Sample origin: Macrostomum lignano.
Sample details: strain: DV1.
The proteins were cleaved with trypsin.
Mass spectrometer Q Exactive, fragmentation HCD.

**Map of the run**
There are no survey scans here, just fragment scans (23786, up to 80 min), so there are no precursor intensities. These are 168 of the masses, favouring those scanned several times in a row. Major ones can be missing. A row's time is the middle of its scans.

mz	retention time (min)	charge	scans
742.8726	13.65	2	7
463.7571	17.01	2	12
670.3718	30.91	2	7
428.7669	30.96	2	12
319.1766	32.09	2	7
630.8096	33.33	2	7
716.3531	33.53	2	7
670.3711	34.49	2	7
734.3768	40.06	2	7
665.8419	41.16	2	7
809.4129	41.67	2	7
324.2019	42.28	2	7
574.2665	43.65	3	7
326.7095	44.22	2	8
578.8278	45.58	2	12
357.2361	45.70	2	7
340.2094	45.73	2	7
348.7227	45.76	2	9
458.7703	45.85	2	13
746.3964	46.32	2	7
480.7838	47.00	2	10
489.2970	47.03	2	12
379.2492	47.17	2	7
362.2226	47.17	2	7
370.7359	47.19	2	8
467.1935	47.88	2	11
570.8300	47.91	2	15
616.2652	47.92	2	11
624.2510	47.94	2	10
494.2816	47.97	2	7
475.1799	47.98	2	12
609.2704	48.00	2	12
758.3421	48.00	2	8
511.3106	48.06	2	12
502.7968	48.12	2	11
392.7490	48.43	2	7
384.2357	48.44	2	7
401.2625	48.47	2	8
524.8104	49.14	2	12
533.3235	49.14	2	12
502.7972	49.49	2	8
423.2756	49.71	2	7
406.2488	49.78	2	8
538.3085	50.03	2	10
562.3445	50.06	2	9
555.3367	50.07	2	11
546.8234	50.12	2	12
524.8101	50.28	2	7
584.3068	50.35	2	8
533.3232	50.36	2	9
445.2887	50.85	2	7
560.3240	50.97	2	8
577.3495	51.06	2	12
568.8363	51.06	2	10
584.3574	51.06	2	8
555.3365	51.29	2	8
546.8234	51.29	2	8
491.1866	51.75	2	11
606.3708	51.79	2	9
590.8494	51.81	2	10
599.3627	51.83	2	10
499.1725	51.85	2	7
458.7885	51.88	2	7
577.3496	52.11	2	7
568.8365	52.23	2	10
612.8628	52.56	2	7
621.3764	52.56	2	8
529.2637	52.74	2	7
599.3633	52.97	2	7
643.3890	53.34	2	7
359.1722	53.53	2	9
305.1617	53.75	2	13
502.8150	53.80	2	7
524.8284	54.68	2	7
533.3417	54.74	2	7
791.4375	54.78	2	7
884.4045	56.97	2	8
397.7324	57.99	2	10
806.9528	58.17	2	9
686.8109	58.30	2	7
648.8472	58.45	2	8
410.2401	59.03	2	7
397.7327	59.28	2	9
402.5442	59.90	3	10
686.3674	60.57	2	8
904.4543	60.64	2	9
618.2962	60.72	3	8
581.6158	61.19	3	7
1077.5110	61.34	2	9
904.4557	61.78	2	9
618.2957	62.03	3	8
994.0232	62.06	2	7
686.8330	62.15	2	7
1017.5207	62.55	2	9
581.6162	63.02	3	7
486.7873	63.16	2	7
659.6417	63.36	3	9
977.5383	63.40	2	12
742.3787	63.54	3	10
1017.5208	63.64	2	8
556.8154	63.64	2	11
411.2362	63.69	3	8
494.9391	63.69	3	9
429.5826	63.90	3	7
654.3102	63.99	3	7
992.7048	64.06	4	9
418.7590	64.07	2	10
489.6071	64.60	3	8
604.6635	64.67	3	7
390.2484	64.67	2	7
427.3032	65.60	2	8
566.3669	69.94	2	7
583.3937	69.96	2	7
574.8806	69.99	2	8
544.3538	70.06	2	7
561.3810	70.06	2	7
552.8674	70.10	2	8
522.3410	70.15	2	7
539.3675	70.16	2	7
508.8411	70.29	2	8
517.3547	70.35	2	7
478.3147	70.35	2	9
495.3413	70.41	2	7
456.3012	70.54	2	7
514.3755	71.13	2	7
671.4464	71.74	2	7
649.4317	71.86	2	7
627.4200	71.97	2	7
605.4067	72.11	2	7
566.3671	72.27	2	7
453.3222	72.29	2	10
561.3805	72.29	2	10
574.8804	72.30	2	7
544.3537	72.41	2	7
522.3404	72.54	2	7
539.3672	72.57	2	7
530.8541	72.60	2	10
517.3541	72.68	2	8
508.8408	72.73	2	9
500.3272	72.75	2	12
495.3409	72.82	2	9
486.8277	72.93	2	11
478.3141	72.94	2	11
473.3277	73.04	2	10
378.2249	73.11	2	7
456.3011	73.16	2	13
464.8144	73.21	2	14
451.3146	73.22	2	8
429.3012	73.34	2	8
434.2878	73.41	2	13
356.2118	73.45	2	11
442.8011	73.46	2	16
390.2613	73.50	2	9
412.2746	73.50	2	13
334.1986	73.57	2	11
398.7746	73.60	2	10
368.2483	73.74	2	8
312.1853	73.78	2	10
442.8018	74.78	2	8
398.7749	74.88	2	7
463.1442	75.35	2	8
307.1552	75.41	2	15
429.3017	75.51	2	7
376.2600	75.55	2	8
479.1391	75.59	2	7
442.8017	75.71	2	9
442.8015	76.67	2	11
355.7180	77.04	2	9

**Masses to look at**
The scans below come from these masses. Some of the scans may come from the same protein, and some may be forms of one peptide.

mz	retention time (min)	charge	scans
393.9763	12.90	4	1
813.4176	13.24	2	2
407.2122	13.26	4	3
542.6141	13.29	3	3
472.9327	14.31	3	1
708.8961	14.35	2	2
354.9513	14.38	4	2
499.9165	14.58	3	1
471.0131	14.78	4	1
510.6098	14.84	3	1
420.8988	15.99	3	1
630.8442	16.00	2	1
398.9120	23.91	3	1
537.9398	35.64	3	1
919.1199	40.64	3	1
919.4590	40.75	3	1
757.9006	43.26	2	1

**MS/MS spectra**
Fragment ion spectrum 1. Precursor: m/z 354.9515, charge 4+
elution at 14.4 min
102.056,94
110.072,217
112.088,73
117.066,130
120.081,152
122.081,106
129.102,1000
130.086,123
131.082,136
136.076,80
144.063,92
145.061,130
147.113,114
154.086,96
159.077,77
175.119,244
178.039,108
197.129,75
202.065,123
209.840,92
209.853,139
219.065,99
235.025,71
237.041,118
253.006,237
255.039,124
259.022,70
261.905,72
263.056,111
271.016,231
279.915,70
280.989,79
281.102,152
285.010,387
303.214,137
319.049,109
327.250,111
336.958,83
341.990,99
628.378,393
Possible peptides:
  SGSATTGVKPVEKR	0.90
Protein: Hyaluronan/mRNA-binding protein domain-containing protein (BOX15_Mlig004654g3, A0A267DJ26)
Fragment matches:
Imm-E 102.06
Imm-R-NH3 112.09
a2 117.07
b2 145.06
y1 175.12
y2 303.21
y5 628.38

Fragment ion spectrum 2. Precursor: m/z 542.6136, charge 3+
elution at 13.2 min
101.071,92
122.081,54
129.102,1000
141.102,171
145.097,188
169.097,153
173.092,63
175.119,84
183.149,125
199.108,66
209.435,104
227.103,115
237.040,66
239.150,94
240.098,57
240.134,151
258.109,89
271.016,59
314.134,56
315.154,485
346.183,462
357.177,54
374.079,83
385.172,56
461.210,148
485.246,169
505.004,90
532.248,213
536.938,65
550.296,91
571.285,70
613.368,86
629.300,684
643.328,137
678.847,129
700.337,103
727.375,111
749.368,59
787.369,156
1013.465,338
Possible peptides:
  KVEQKPESAPADGNR	0.99
Protein: Hyaluronan/mRNA-binding protein domain-containing protein (BOX15_Mlig004654g3, A0A267DJ26)
Fragment matches:
Imm-Q 101.07
int. AP-CO 141.10
int. AP 169.10
y1 175.12
int. PE-CO 199.11
int. PE 227.10
int. EQ-H2O 240.10
int. APA 240.13
int. EQ 258.11
int. PES 314.13
y6^2 315.15
y3 346.18
int. VEQ 357.18
int. PESA 385.17
y4 461.21
y5 532.25
precursor-NH3^3 536.94
y11^2 571.29
b5 613.37
y6 629.30
y7 700.34
y14^2 749.37
y8 787.37
y10 1013.47

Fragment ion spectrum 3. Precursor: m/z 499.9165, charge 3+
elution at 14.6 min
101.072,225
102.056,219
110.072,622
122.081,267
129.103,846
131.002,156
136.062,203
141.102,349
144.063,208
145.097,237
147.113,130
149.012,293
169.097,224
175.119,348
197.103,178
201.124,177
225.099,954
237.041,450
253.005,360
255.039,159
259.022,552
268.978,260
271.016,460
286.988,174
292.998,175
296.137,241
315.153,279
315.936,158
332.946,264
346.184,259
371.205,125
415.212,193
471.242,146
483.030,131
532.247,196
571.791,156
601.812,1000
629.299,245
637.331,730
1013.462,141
Against scan 2, this peptide measures about 128.09 Da lighter. Recurring here: scan 2's y1, y3, y5, y6, y6^2 and y10.
Possible peptides:
  VEQKPESAPADGNR	0.90
Protein: Hyaluronan/mRNA-binding protein domain-containing protein (BOX15_Mlig004654g3, A0A267DJ26)
Fragment matches:
Imm-Q 101.07
Imm-E 102.06
y1 175.12
a2 201.12
y6^2 315.15
y3 346.18
y5 532.25
y6 629.30
y10 1013.46

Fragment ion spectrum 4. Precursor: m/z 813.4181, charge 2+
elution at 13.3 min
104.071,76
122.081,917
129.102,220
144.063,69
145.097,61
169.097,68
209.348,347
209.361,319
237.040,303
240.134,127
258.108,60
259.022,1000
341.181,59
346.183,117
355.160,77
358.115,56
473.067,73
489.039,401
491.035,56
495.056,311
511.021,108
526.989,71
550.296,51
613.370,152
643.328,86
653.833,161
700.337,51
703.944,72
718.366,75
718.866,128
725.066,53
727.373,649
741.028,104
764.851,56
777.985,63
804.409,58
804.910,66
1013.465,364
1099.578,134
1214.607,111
The same neutral mass as scan 2, in a different charge state and at about the same time. Recurring here: scan 2's b5, y3, y7 and y10.
Possible peptides:
  KVEQKPESAPADGNR	0.60
Protein: Hyaluronan/mRNA-binding protein domain-containing protein (BOX15_Mlig004654g3, A0A267DJ26), if the peptide is right
Fragment matches:
y3 346.18
b5 613.37
y7 700.34
precursor-H2O^2 804.41
precursor-NH3^2 804.91
y10 1013.47

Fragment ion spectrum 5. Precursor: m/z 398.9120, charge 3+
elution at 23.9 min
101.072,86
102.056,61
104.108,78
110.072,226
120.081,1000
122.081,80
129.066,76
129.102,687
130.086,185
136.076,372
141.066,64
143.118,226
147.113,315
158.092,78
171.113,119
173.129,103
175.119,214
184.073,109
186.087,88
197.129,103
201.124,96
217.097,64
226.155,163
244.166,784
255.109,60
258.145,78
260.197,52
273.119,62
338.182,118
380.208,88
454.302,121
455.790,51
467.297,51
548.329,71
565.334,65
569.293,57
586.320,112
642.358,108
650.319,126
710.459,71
Possible peptides:
  VANSLKQPLPK	0.99
Protein: Uncharacterized protein (BOX15_Mlig001664g2, A0A267EXY0)
Fragment matches:
Imm-Q 101.07
y1-H2O 129.10
y1-NH3 130.09
a2 143.12
y1 147.11
b2 171.11
y2-H2O 226.16
y2 244.17
int. ANS-H2O 255.11
int. ANS 273.12
y4 454.30
y8^2 455.79
int. LKQP 467.30
y10^2 548.33
y5-NH3 565.33
y6 710.46

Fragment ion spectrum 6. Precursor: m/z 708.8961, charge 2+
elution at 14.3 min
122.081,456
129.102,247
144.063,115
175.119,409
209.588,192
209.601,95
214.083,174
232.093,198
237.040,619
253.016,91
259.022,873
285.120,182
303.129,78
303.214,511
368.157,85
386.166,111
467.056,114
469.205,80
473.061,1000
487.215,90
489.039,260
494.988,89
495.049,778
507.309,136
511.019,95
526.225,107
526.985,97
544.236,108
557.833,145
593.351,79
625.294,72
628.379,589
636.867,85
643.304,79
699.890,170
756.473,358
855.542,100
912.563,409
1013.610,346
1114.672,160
The same neutral mass as scan 1, at another charge and at about the same time. Shared peaks include that scan's y1, y2 and y5.
Possible peptides:
  SGSATTGVKPVEKR	0.99
Protein: Hyaluronan/mRNA-binding protein domain-containing protein (BOX15_Mlig004654g3, A0A267DJ26)
Fragment matches:
y1 175.12
b3-H2O 214.08
b3 232.09
b4-H2O 285.12
b4 303.13
y2 303.21
b5-H2O 386.17
b6-H2O 487.22
y9^2 507.31
b7-H2O 544.24
y10^2 557.83
y11^2 593.35
y5 628.38
y12^2 636.87
b8-H2O 643.30
precursor-H2O^2 699.89
y6 756.47
y7 855.54
y8 912.56
y9 1013.61

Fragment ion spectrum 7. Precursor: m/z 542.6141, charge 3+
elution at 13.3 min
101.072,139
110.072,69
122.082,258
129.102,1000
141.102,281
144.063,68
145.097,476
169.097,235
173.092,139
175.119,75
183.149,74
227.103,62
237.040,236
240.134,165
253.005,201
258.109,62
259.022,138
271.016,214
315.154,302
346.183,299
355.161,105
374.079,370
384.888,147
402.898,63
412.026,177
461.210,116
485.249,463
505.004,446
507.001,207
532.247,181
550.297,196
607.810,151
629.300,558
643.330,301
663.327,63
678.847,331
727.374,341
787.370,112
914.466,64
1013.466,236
Same precursor as scan 2 and at about the same time. The peaks in common include that scan's y1, y3, y4, y5, y6, y6^2, y8 and y10.
Possible peptides:
  KVEQKPESAPADGNR	0.99
Protein: Hyaluronan/mRNA-binding protein domain-containing protein (BOX15_Mlig004654g3, A0A267DJ26)
Fragment matches:
Imm-Q 101.07
y1 175.12
int. APA 240.13
y6^2 315.15
y3 346.18
int. APAD 355.16
y4 461.21
y5 532.25
y6 629.30
y8 787.37
y10 1013.47

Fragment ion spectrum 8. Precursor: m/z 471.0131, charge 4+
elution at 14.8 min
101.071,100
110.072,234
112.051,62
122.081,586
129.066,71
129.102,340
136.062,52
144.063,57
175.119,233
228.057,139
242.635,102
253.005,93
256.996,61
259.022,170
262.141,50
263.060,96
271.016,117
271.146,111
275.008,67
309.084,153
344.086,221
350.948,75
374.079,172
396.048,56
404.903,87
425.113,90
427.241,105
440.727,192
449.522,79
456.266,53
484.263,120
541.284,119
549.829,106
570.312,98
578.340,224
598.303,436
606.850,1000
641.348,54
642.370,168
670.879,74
Possible peptides: unknown

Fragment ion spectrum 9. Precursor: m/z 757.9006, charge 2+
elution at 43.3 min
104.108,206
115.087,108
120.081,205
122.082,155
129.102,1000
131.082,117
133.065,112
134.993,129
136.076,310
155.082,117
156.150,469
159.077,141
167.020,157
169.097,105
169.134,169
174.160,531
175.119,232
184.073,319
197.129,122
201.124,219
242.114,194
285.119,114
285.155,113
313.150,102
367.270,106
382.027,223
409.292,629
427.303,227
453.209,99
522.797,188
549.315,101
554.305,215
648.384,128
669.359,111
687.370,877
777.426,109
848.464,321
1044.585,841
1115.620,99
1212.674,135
Possible peptides:
  SASGPAPVAEVVFQR	0.99
Protein: Fibrinogen C-terminal domain-containing protein (BOX15_Mlig014133g2, A0A267H5G7)
Fragment matches:
Imm-F 120.08
a2 131.08
b2 159.08
y1 175.12
int. SGP 242.11
b4-H2O 285.12
int. ASGP 313.15
b6-H2O 453.21
y9^2 522.80
y4 549.32
y5 648.38
y6 777.43
y7 848.46
y9 1044.59
y10 1115.62
y11 1212.67

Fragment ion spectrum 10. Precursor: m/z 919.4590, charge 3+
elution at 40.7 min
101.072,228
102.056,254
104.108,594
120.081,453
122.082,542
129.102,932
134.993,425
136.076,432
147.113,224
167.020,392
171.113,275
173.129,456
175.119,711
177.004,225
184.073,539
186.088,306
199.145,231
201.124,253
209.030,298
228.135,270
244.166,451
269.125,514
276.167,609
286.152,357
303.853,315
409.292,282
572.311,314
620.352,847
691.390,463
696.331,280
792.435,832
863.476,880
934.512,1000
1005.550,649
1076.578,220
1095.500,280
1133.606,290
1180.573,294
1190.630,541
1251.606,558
Possible peptides:
  ERPPTDLGNDGVEGGAGGAAAATAGAAFVR with an M+1 precursor	0.90
Protein: Hyaluronan/mRNA-binding protein domain-containing protein (BOX15_Mlig004654g3, A0A267DJ26)
Fragment matches:
a1 102.06
Imm-F 120.08
int. LG 171.11
y1 175.12
int. GGA 186.09
b2-NH3 269.13
b2 286.15
y6 620.35
y7 691.39
b6 696.33
y8 792.44
y9 863.48
y10 934.51
y11 1005.55
y12 1076.58
b10 1095.50
y13 1133.61
y14 1190.63
b12 1251.61

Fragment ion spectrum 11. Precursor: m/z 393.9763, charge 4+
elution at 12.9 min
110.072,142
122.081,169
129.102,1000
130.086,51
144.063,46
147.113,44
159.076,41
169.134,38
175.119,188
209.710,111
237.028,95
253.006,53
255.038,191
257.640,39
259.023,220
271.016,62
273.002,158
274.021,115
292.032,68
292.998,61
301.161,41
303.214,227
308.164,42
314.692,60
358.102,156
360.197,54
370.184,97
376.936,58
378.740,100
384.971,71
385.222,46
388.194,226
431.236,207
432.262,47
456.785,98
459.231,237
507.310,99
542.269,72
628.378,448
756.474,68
Compared with scan 6, this peptide measures about 156.10 Da heavier. Recurring here: that scan's y1, y2, y5, y6 and y9^2. Shifted by that mass: scan 6's b3 to 388.19 (b4 here), b4 to 459.23 (b5 here).
Possible peptides:
  RSGSATTGVKPVEKR	0.99
Protein: Hyaluronan/mRNA-binding protein domain-containing protein (BOX15_Mlig004654g3, A0A267DJ26)
Fragment matches:
y1 175.12
b3 301.16
y2 303.21
y5^2 314.69
a4 360.20
b4-H2O 370.18
y6^2 378.74
b4 388.19
a5 431.24
y8^2 456.79
b5 459.23
y9^2 507.31
b6-H2O 542.27
y5 628.38
y6 756.47

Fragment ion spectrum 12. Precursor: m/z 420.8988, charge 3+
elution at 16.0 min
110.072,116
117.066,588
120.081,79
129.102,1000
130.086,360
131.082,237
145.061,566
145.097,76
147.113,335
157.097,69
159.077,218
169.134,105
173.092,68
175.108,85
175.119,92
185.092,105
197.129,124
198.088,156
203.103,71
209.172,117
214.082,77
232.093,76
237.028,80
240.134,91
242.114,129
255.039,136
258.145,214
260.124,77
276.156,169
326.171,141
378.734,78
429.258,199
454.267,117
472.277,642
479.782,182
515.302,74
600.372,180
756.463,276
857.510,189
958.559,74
Compared with scan 1, the neutral mass is about 156.10 Da lighter. The peaks in common include scan 1's b2. Shifted by that mass: that scan's y2 to 147.11 (y1 here), y5 to 472.28 (y4 here).
Possible peptides:
  SGSATTGVKPVEK	0.99
Protein: Hyaluronan/mRNA-binding protein domain-containing protein (BOX15_Mlig004654g3, A0A267DJ26)
Fragment matches:
a2 117.07
y1-H2O 129.10
y1-NH3 130.09
int. SA-CO 131.08
b2 145.06
int. AT-CO 145.10
y1 147.11
int. GV 157.10
int. SA 159.08
int. PV-CO 169.13
int. AT 173.09
int. TT-CO 175.11
int. TT-H2O 185.09
int. PV 197.13
int. TT 203.10
b3-H2O 214.08
b3 232.09
int. SAT-H2O 242.11
y2-H2O 258.15
int. SAT 260.12
y2 276.16
int. PVE 326.17
y7^2 378.73
y8^2 429.26
y4-H2O 454.27
y4 472.28
y9^2 479.78
y10^2 515.30
y5 600.37
y7 756.46
y8 857.51
y9 958.56

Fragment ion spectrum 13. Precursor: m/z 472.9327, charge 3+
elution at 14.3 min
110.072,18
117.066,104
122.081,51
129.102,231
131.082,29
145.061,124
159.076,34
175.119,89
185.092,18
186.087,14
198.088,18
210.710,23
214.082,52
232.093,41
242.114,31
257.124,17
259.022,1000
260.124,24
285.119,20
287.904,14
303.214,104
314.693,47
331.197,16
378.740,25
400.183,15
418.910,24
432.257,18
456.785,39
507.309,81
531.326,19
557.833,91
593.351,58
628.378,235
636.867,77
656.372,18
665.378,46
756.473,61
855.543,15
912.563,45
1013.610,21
Same neutral mass as scan 1, in a different charge state and at about the same time. Shared peaks include scan 1's b2, y1, y2 and y5.
Possible peptides:
  SGSATTGVKPVEKR	0.99
Protein: Hyaluronan/mRNA-binding protein domain-containing protein (BOX15_Mlig004654g3, A0A267DJ26)
Fragment matches:
a2 117.07
int. SA-CO 131.08
b2 145.06
int. SA 159.08
y1 175.12
b3-H2O 214.08
b3 232.09
int. SAT-H2O 242.11
int. SAT 260.12
b4-H2O 285.12
y2 303.21
y5^2 314.69
y6^2 378.74
y3 432.26
y8^2 456.79
y9^2 507.31
y4 531.33
y10^2 557.83
y11^2 593.35
y5 628.38
y12^2 636.87
y13-H2O^2 656.37
y13^2 665.38
y6 756.47
y7 855.54
y8 912.56
y9 1013.61

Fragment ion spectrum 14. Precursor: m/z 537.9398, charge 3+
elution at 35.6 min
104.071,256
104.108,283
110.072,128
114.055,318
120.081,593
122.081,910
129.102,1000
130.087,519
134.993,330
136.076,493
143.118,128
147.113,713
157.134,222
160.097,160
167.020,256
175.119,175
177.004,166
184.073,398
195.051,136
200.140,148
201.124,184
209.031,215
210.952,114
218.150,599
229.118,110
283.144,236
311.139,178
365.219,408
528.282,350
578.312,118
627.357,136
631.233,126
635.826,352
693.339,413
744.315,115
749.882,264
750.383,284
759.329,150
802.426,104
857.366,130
Possible peptides:
  (ac)-ALDDREDKVYFAK	0.99
Protein: 14-3-3 protein epsilon (BOX15_Mlig017041g1, A0A267GM88)
Fragment matches:
b1 114.06
Imm-F 120.08
y1-H2O 129.10
y1-NH3 130.09
Imm-Y 136.08
y1 147.11
y2-H2O 200.14
y2-NH3 201.12
y2 218.15
int. LD 229.12
int. YF-CO 283.14
int. YF 311.14
y3 365.22
y4 528.28
y9^2 578.31
y5 627.36
y10^2 635.83
y11^2 693.34
y12^2 749.88
y12^2 iso1 750.38
b7 857.37

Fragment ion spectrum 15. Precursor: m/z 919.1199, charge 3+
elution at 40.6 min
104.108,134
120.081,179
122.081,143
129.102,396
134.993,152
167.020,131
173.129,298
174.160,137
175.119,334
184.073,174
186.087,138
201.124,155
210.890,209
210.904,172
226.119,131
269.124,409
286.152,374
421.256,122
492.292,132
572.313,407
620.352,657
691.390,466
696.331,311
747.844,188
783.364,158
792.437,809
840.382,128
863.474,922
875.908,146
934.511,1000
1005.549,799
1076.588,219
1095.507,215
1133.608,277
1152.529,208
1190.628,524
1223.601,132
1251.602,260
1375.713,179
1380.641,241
Possible peptides:
  ERPPTDLGNDGVEGGAGGAAAATAGAAFVR	0.99
Protein: Hyaluronan/mRNA-binding protein domain-containing protein (BOX15_Mlig004654g3, A0A267DJ26)
Fragment matches:
Imm-F 120.08
y1 175.12
int. GGA 186.09
b2-NH3 269.12
b2 286.15
y3 421.26
y4 492.29
y6 620.35
y7 691.39
b6 696.33
b15^2 747.84
b16^2 783.36
y8 792.44
b18^2 840.38
y9 863.47
b19^2 875.91
y10 934.51
y11 1005.55
y12 1076.59
b10 1095.51
y13 1133.61
b11 1152.53
y14 1190.63
a12 1223.60
b12 1251.60
y17 1375.71
b13 1380.64

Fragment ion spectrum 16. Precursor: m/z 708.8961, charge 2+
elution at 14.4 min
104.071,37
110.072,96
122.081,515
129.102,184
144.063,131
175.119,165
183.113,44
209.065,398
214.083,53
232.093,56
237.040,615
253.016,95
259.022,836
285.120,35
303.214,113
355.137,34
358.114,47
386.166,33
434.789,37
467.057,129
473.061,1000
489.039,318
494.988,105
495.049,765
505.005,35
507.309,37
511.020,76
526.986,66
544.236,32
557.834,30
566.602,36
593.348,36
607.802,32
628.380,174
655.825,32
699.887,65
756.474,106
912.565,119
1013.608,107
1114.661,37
The same precursor as scan 6 and at about the same time. Shared peaks include that scan's y2, y5, y6, y8, y9, y9^2, y10^2 and y11^2.
Possible peptides:
  SGSATTGVKPVEKR	0.99
Protein: Hyaluronan/mRNA-binding protein domain-containing protein (BOX15_Mlig004654g3, A0A267DJ26)
Fragment matches:
y1 175.12
b3-H2O 214.08
b3 232.09
b4-H2O 285.12
y2 303.21
b5-H2O 386.17
y9^2 507.31
b7-H2O 544.24
y10^2 557.83
y11^2 593.35
y5 628.38
precursor-H2O^2 699.89
y6 756.47
y8 912.57
y9 1013.61
y10 1114.66

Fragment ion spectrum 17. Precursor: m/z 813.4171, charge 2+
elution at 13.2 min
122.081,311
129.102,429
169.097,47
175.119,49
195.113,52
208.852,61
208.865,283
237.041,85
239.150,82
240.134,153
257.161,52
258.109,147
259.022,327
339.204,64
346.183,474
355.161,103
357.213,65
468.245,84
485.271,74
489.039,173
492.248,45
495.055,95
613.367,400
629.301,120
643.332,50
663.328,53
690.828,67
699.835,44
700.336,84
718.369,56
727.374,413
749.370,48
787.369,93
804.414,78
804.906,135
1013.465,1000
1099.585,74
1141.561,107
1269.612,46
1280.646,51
Same neutral mass as scan 2, at another charge and at about the same time. The peaks in common include that scan's b5, y1, y3, y6, y7, y8, y10 and y14^2.
Possible peptides:
  KVEQKPESAPADGNR	0.99
Protein: Hyaluronan/mRNA-binding protein domain-containing protein (BOX15_Mlig004654g3, A0A267DJ26)
Fragment matches:
int. AP 169.10
y1 175.12
int. APA 240.13
int. QK 257.16
int. EQ 258.11
b3-H2O 339.20
y3 346.18
int. APAD 355.16
b3 357.21
b4-NH3 468.25
b4 485.27
b5 613.37
y6 629.30
y13-H2O^2 690.83
y13^2 699.84
y7 700.34
y14^2 749.37
y8 787.37
precursor-H2O^2 804.41
precursor-NH3^2 804.91
y10 1013.47
y11 1141.56
y12 1269.61
b12 1280.65

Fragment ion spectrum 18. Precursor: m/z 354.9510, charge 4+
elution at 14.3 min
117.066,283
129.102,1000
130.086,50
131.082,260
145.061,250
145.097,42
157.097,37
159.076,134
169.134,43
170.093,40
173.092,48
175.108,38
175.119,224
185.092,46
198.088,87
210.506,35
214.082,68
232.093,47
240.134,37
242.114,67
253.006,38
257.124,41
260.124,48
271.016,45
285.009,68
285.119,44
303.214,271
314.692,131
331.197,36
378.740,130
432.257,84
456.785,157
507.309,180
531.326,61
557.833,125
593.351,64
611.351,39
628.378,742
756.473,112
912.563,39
Same neutral mass as scan 13, at another charge and at about the same time. The peaks in common include scan 13's y5^2, y6, y6^2, y8, y8^2, y9^2, y10^2 and y11^2.
Possible peptides:
  SGSATTGVKPVEKR	0.99
Protein: Hyaluronan/mRNA-binding protein domain-containing protein (BOX15_Mlig004654g3, A0A267DJ26)
Fragment matches:
a2 117.07
int. GV-CO 129.10
int. SA-CO 131.08
b2 145.06
int. AT-CO 145.10
int. GV 157.10
int. SA 159.08
int. AT 173.09
y1 175.12
b3-H2O 214.08
b3 232.09
int. SAT-H2O 242.11
int. SAT 260.12
b4-H2O 285.12
y2 303.21
y5^2 314.69
y6^2 378.74
y3 432.26
y8^2 456.79
y9^2 507.31
y4 531.33
y10^2 557.83
y11^2 593.35
y5-NH3 611.35
y5 628.38
y6 756.47
y8 912.56

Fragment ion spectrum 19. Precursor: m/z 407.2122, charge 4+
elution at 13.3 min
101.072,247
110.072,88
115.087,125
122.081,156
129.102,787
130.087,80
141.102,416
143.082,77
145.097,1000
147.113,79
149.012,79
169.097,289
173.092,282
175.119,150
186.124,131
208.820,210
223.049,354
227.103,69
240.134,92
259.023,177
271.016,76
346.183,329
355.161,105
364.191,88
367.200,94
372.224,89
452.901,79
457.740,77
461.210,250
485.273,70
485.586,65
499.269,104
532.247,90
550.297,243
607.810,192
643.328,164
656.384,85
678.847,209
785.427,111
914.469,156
Same neutral mass as scan 17, in a different charge state and at about the same time. Shared peaks include that scan's b4, y1 and y3.
Possible peptides:
  KVEQKPESAPADGNR	0.90
Protein: Hyaluronan/mRNA-binding protein domain-containing protein (BOX15_Mlig004654g3, A0A267DJ26)
Fragment matches:
Imm-Q 101.07
y1 175.12
y3 346.18
y4 461.21
b4 485.27
b9^2 499.27
y5 532.25

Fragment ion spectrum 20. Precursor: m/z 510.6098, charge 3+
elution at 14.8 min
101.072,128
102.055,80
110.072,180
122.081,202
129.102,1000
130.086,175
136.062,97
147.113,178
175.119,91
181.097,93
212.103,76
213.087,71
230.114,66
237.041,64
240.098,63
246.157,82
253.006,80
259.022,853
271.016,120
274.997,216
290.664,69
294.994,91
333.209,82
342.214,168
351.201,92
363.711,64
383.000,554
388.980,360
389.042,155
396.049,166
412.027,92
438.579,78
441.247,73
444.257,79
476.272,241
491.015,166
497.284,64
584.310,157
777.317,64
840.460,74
Possible peptides:
  RVLNDLEVAGKC(cam)R	0.30
  TEAPTTRGGSRVAAR	0.20
The fragments do not clearly separate these candidates.
Protein: mitogen-activated protein kinase kinase (BOX15_Mlig020204g2, A0A267FUP7), if the peptide is right
Fragment matches under the best match:
Imm-E 102.06
y1 175.12
b5-H2O^2 290.66
b7 840.46

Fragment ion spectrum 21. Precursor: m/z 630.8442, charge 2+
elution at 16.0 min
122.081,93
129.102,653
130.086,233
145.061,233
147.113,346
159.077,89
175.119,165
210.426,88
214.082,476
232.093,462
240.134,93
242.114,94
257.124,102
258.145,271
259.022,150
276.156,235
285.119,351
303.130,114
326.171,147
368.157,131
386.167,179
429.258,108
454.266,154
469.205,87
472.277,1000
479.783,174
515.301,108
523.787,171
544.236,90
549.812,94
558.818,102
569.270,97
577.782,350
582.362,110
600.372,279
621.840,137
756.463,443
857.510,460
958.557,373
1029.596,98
The same neutral mass as scan 12, at another charge and at about the same time. Recurring here: that scan's y4, y5, y7, y8, y8^2, y9, y9^2 and y10^2.
Possible peptides:
  SGSATTGVKPVEK	0.99
Protein: Hyaluronan/mRNA-binding protein domain-containing protein (BOX15_Mlig004654g3, A0A267DJ26)
Fragment matches:
y1-H2O 129.10
y1-NH3 130.09
b2 145.06
y1 147.11
int. SA 159.08
b3-H2O 214.08
b3 232.09
y2-H2O 258.15
y2 276.16
b4-H2O 285.12
b4 303.13
int. PVE 326.17
b5-H2O 386.17
y8^2 429.26
y4-H2O 454.27
y4 472.28
y9^2 479.78
y10^2 515.30
b7-H2O 544.24
y11-H2O^2 549.81
y11^2 558.82
y5-H2O 582.36
y5 600.37
precursor-H2O^2 621.84
y7 756.46
y8 857.51
y9 958.56
y10 1029.60

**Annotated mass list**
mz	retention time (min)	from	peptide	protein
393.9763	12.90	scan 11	RSGSATTGVKPVEKR	Hyaluronan/mRNA-binding protein domain-containing protein (A0A267DJ26)
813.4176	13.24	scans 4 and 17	KVEQKPESAPADGNR	Hyaluronan/mRNA-binding protein domain-containing protein (A0A267DJ26)
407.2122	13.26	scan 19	KVEQKPESAPADGNR	Hyaluronan/mRNA-binding protein domain-containing protein (A0A267DJ26)
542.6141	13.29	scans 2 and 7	KVEQKPESAPADGNR	Hyaluronan/mRNA-binding protein domain-containing protein (A0A267DJ26)
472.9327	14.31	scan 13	SGSATTGVKPVEKR	Hyaluronan/mRNA-binding protein domain-containing protein (A0A267DJ26)
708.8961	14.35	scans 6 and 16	SGSATTGVKPVEKR	Hyaluronan/mRNA-binding protein domain-containing protein (A0A267DJ26)
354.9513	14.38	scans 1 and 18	SGSATTGVKPVEKR	Hyaluronan/mRNA-binding protein domain-containing protein (A0A267DJ26)
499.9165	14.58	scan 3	VEQKPESAPADGNR	Hyaluronan/mRNA-binding protein domain-containing protein (A0A267DJ26)
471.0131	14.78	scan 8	unknown	-
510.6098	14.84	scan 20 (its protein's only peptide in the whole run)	RVLNDLEVAGKC(cam)R (only a guess)	mitogen-activated protein kinase kinase (A0A267FUP7), if the peptide is right (rests on one peptide)
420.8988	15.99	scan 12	SGSATTGVKPVEK	Hyaluronan/mRNA-binding protein domain-containing protein (A0A267DJ26)
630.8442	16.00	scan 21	SGSATTGVKPVEK	Hyaluronan/mRNA-binding protein domain-containing protein (A0A267DJ26)
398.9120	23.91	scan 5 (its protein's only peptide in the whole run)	VANSLKQPLPK	Uncharacterized protein (A0A267EXY0) (rests on one peptide)
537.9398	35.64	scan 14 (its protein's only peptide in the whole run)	(ac)-ALDDREDKVYFAK	14-3-3 protein epsilon (A0A267GM88) (rests on one peptide)
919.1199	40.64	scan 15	ERPPTDLGNDGVEGGAGGAAAATAGAAFVR	Hyaluronan/mRNA-binding protein domain-containing protein (A0A267DJ26)
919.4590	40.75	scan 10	ERPPTDLGNDGVEGGAGGAAAATAGAAFVR with an M+1 precursor	Hyaluronan/mRNA-binding protein domain-containing protein (A0A267DJ26)
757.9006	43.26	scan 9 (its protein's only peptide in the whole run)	SASGPAPVAEVVFQR	Fibrinogen C-terminal domain-containing protein (A0A267H5G7) (rests on one peptide)

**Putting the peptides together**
- Scans 1, 2, 3, 6, 7, 10, 11, 12, 13, 15, 16, 17, 18, 19 and 21: 6 peptides of Hyaluronan/mRNA-binding protein domain-containing protein (BOX15_Mlig004654g3, A0A267DJ26). These scans cover residues 64-78, 404-418 and 526-555 of its 647 residues. Scan 4 may belong here too.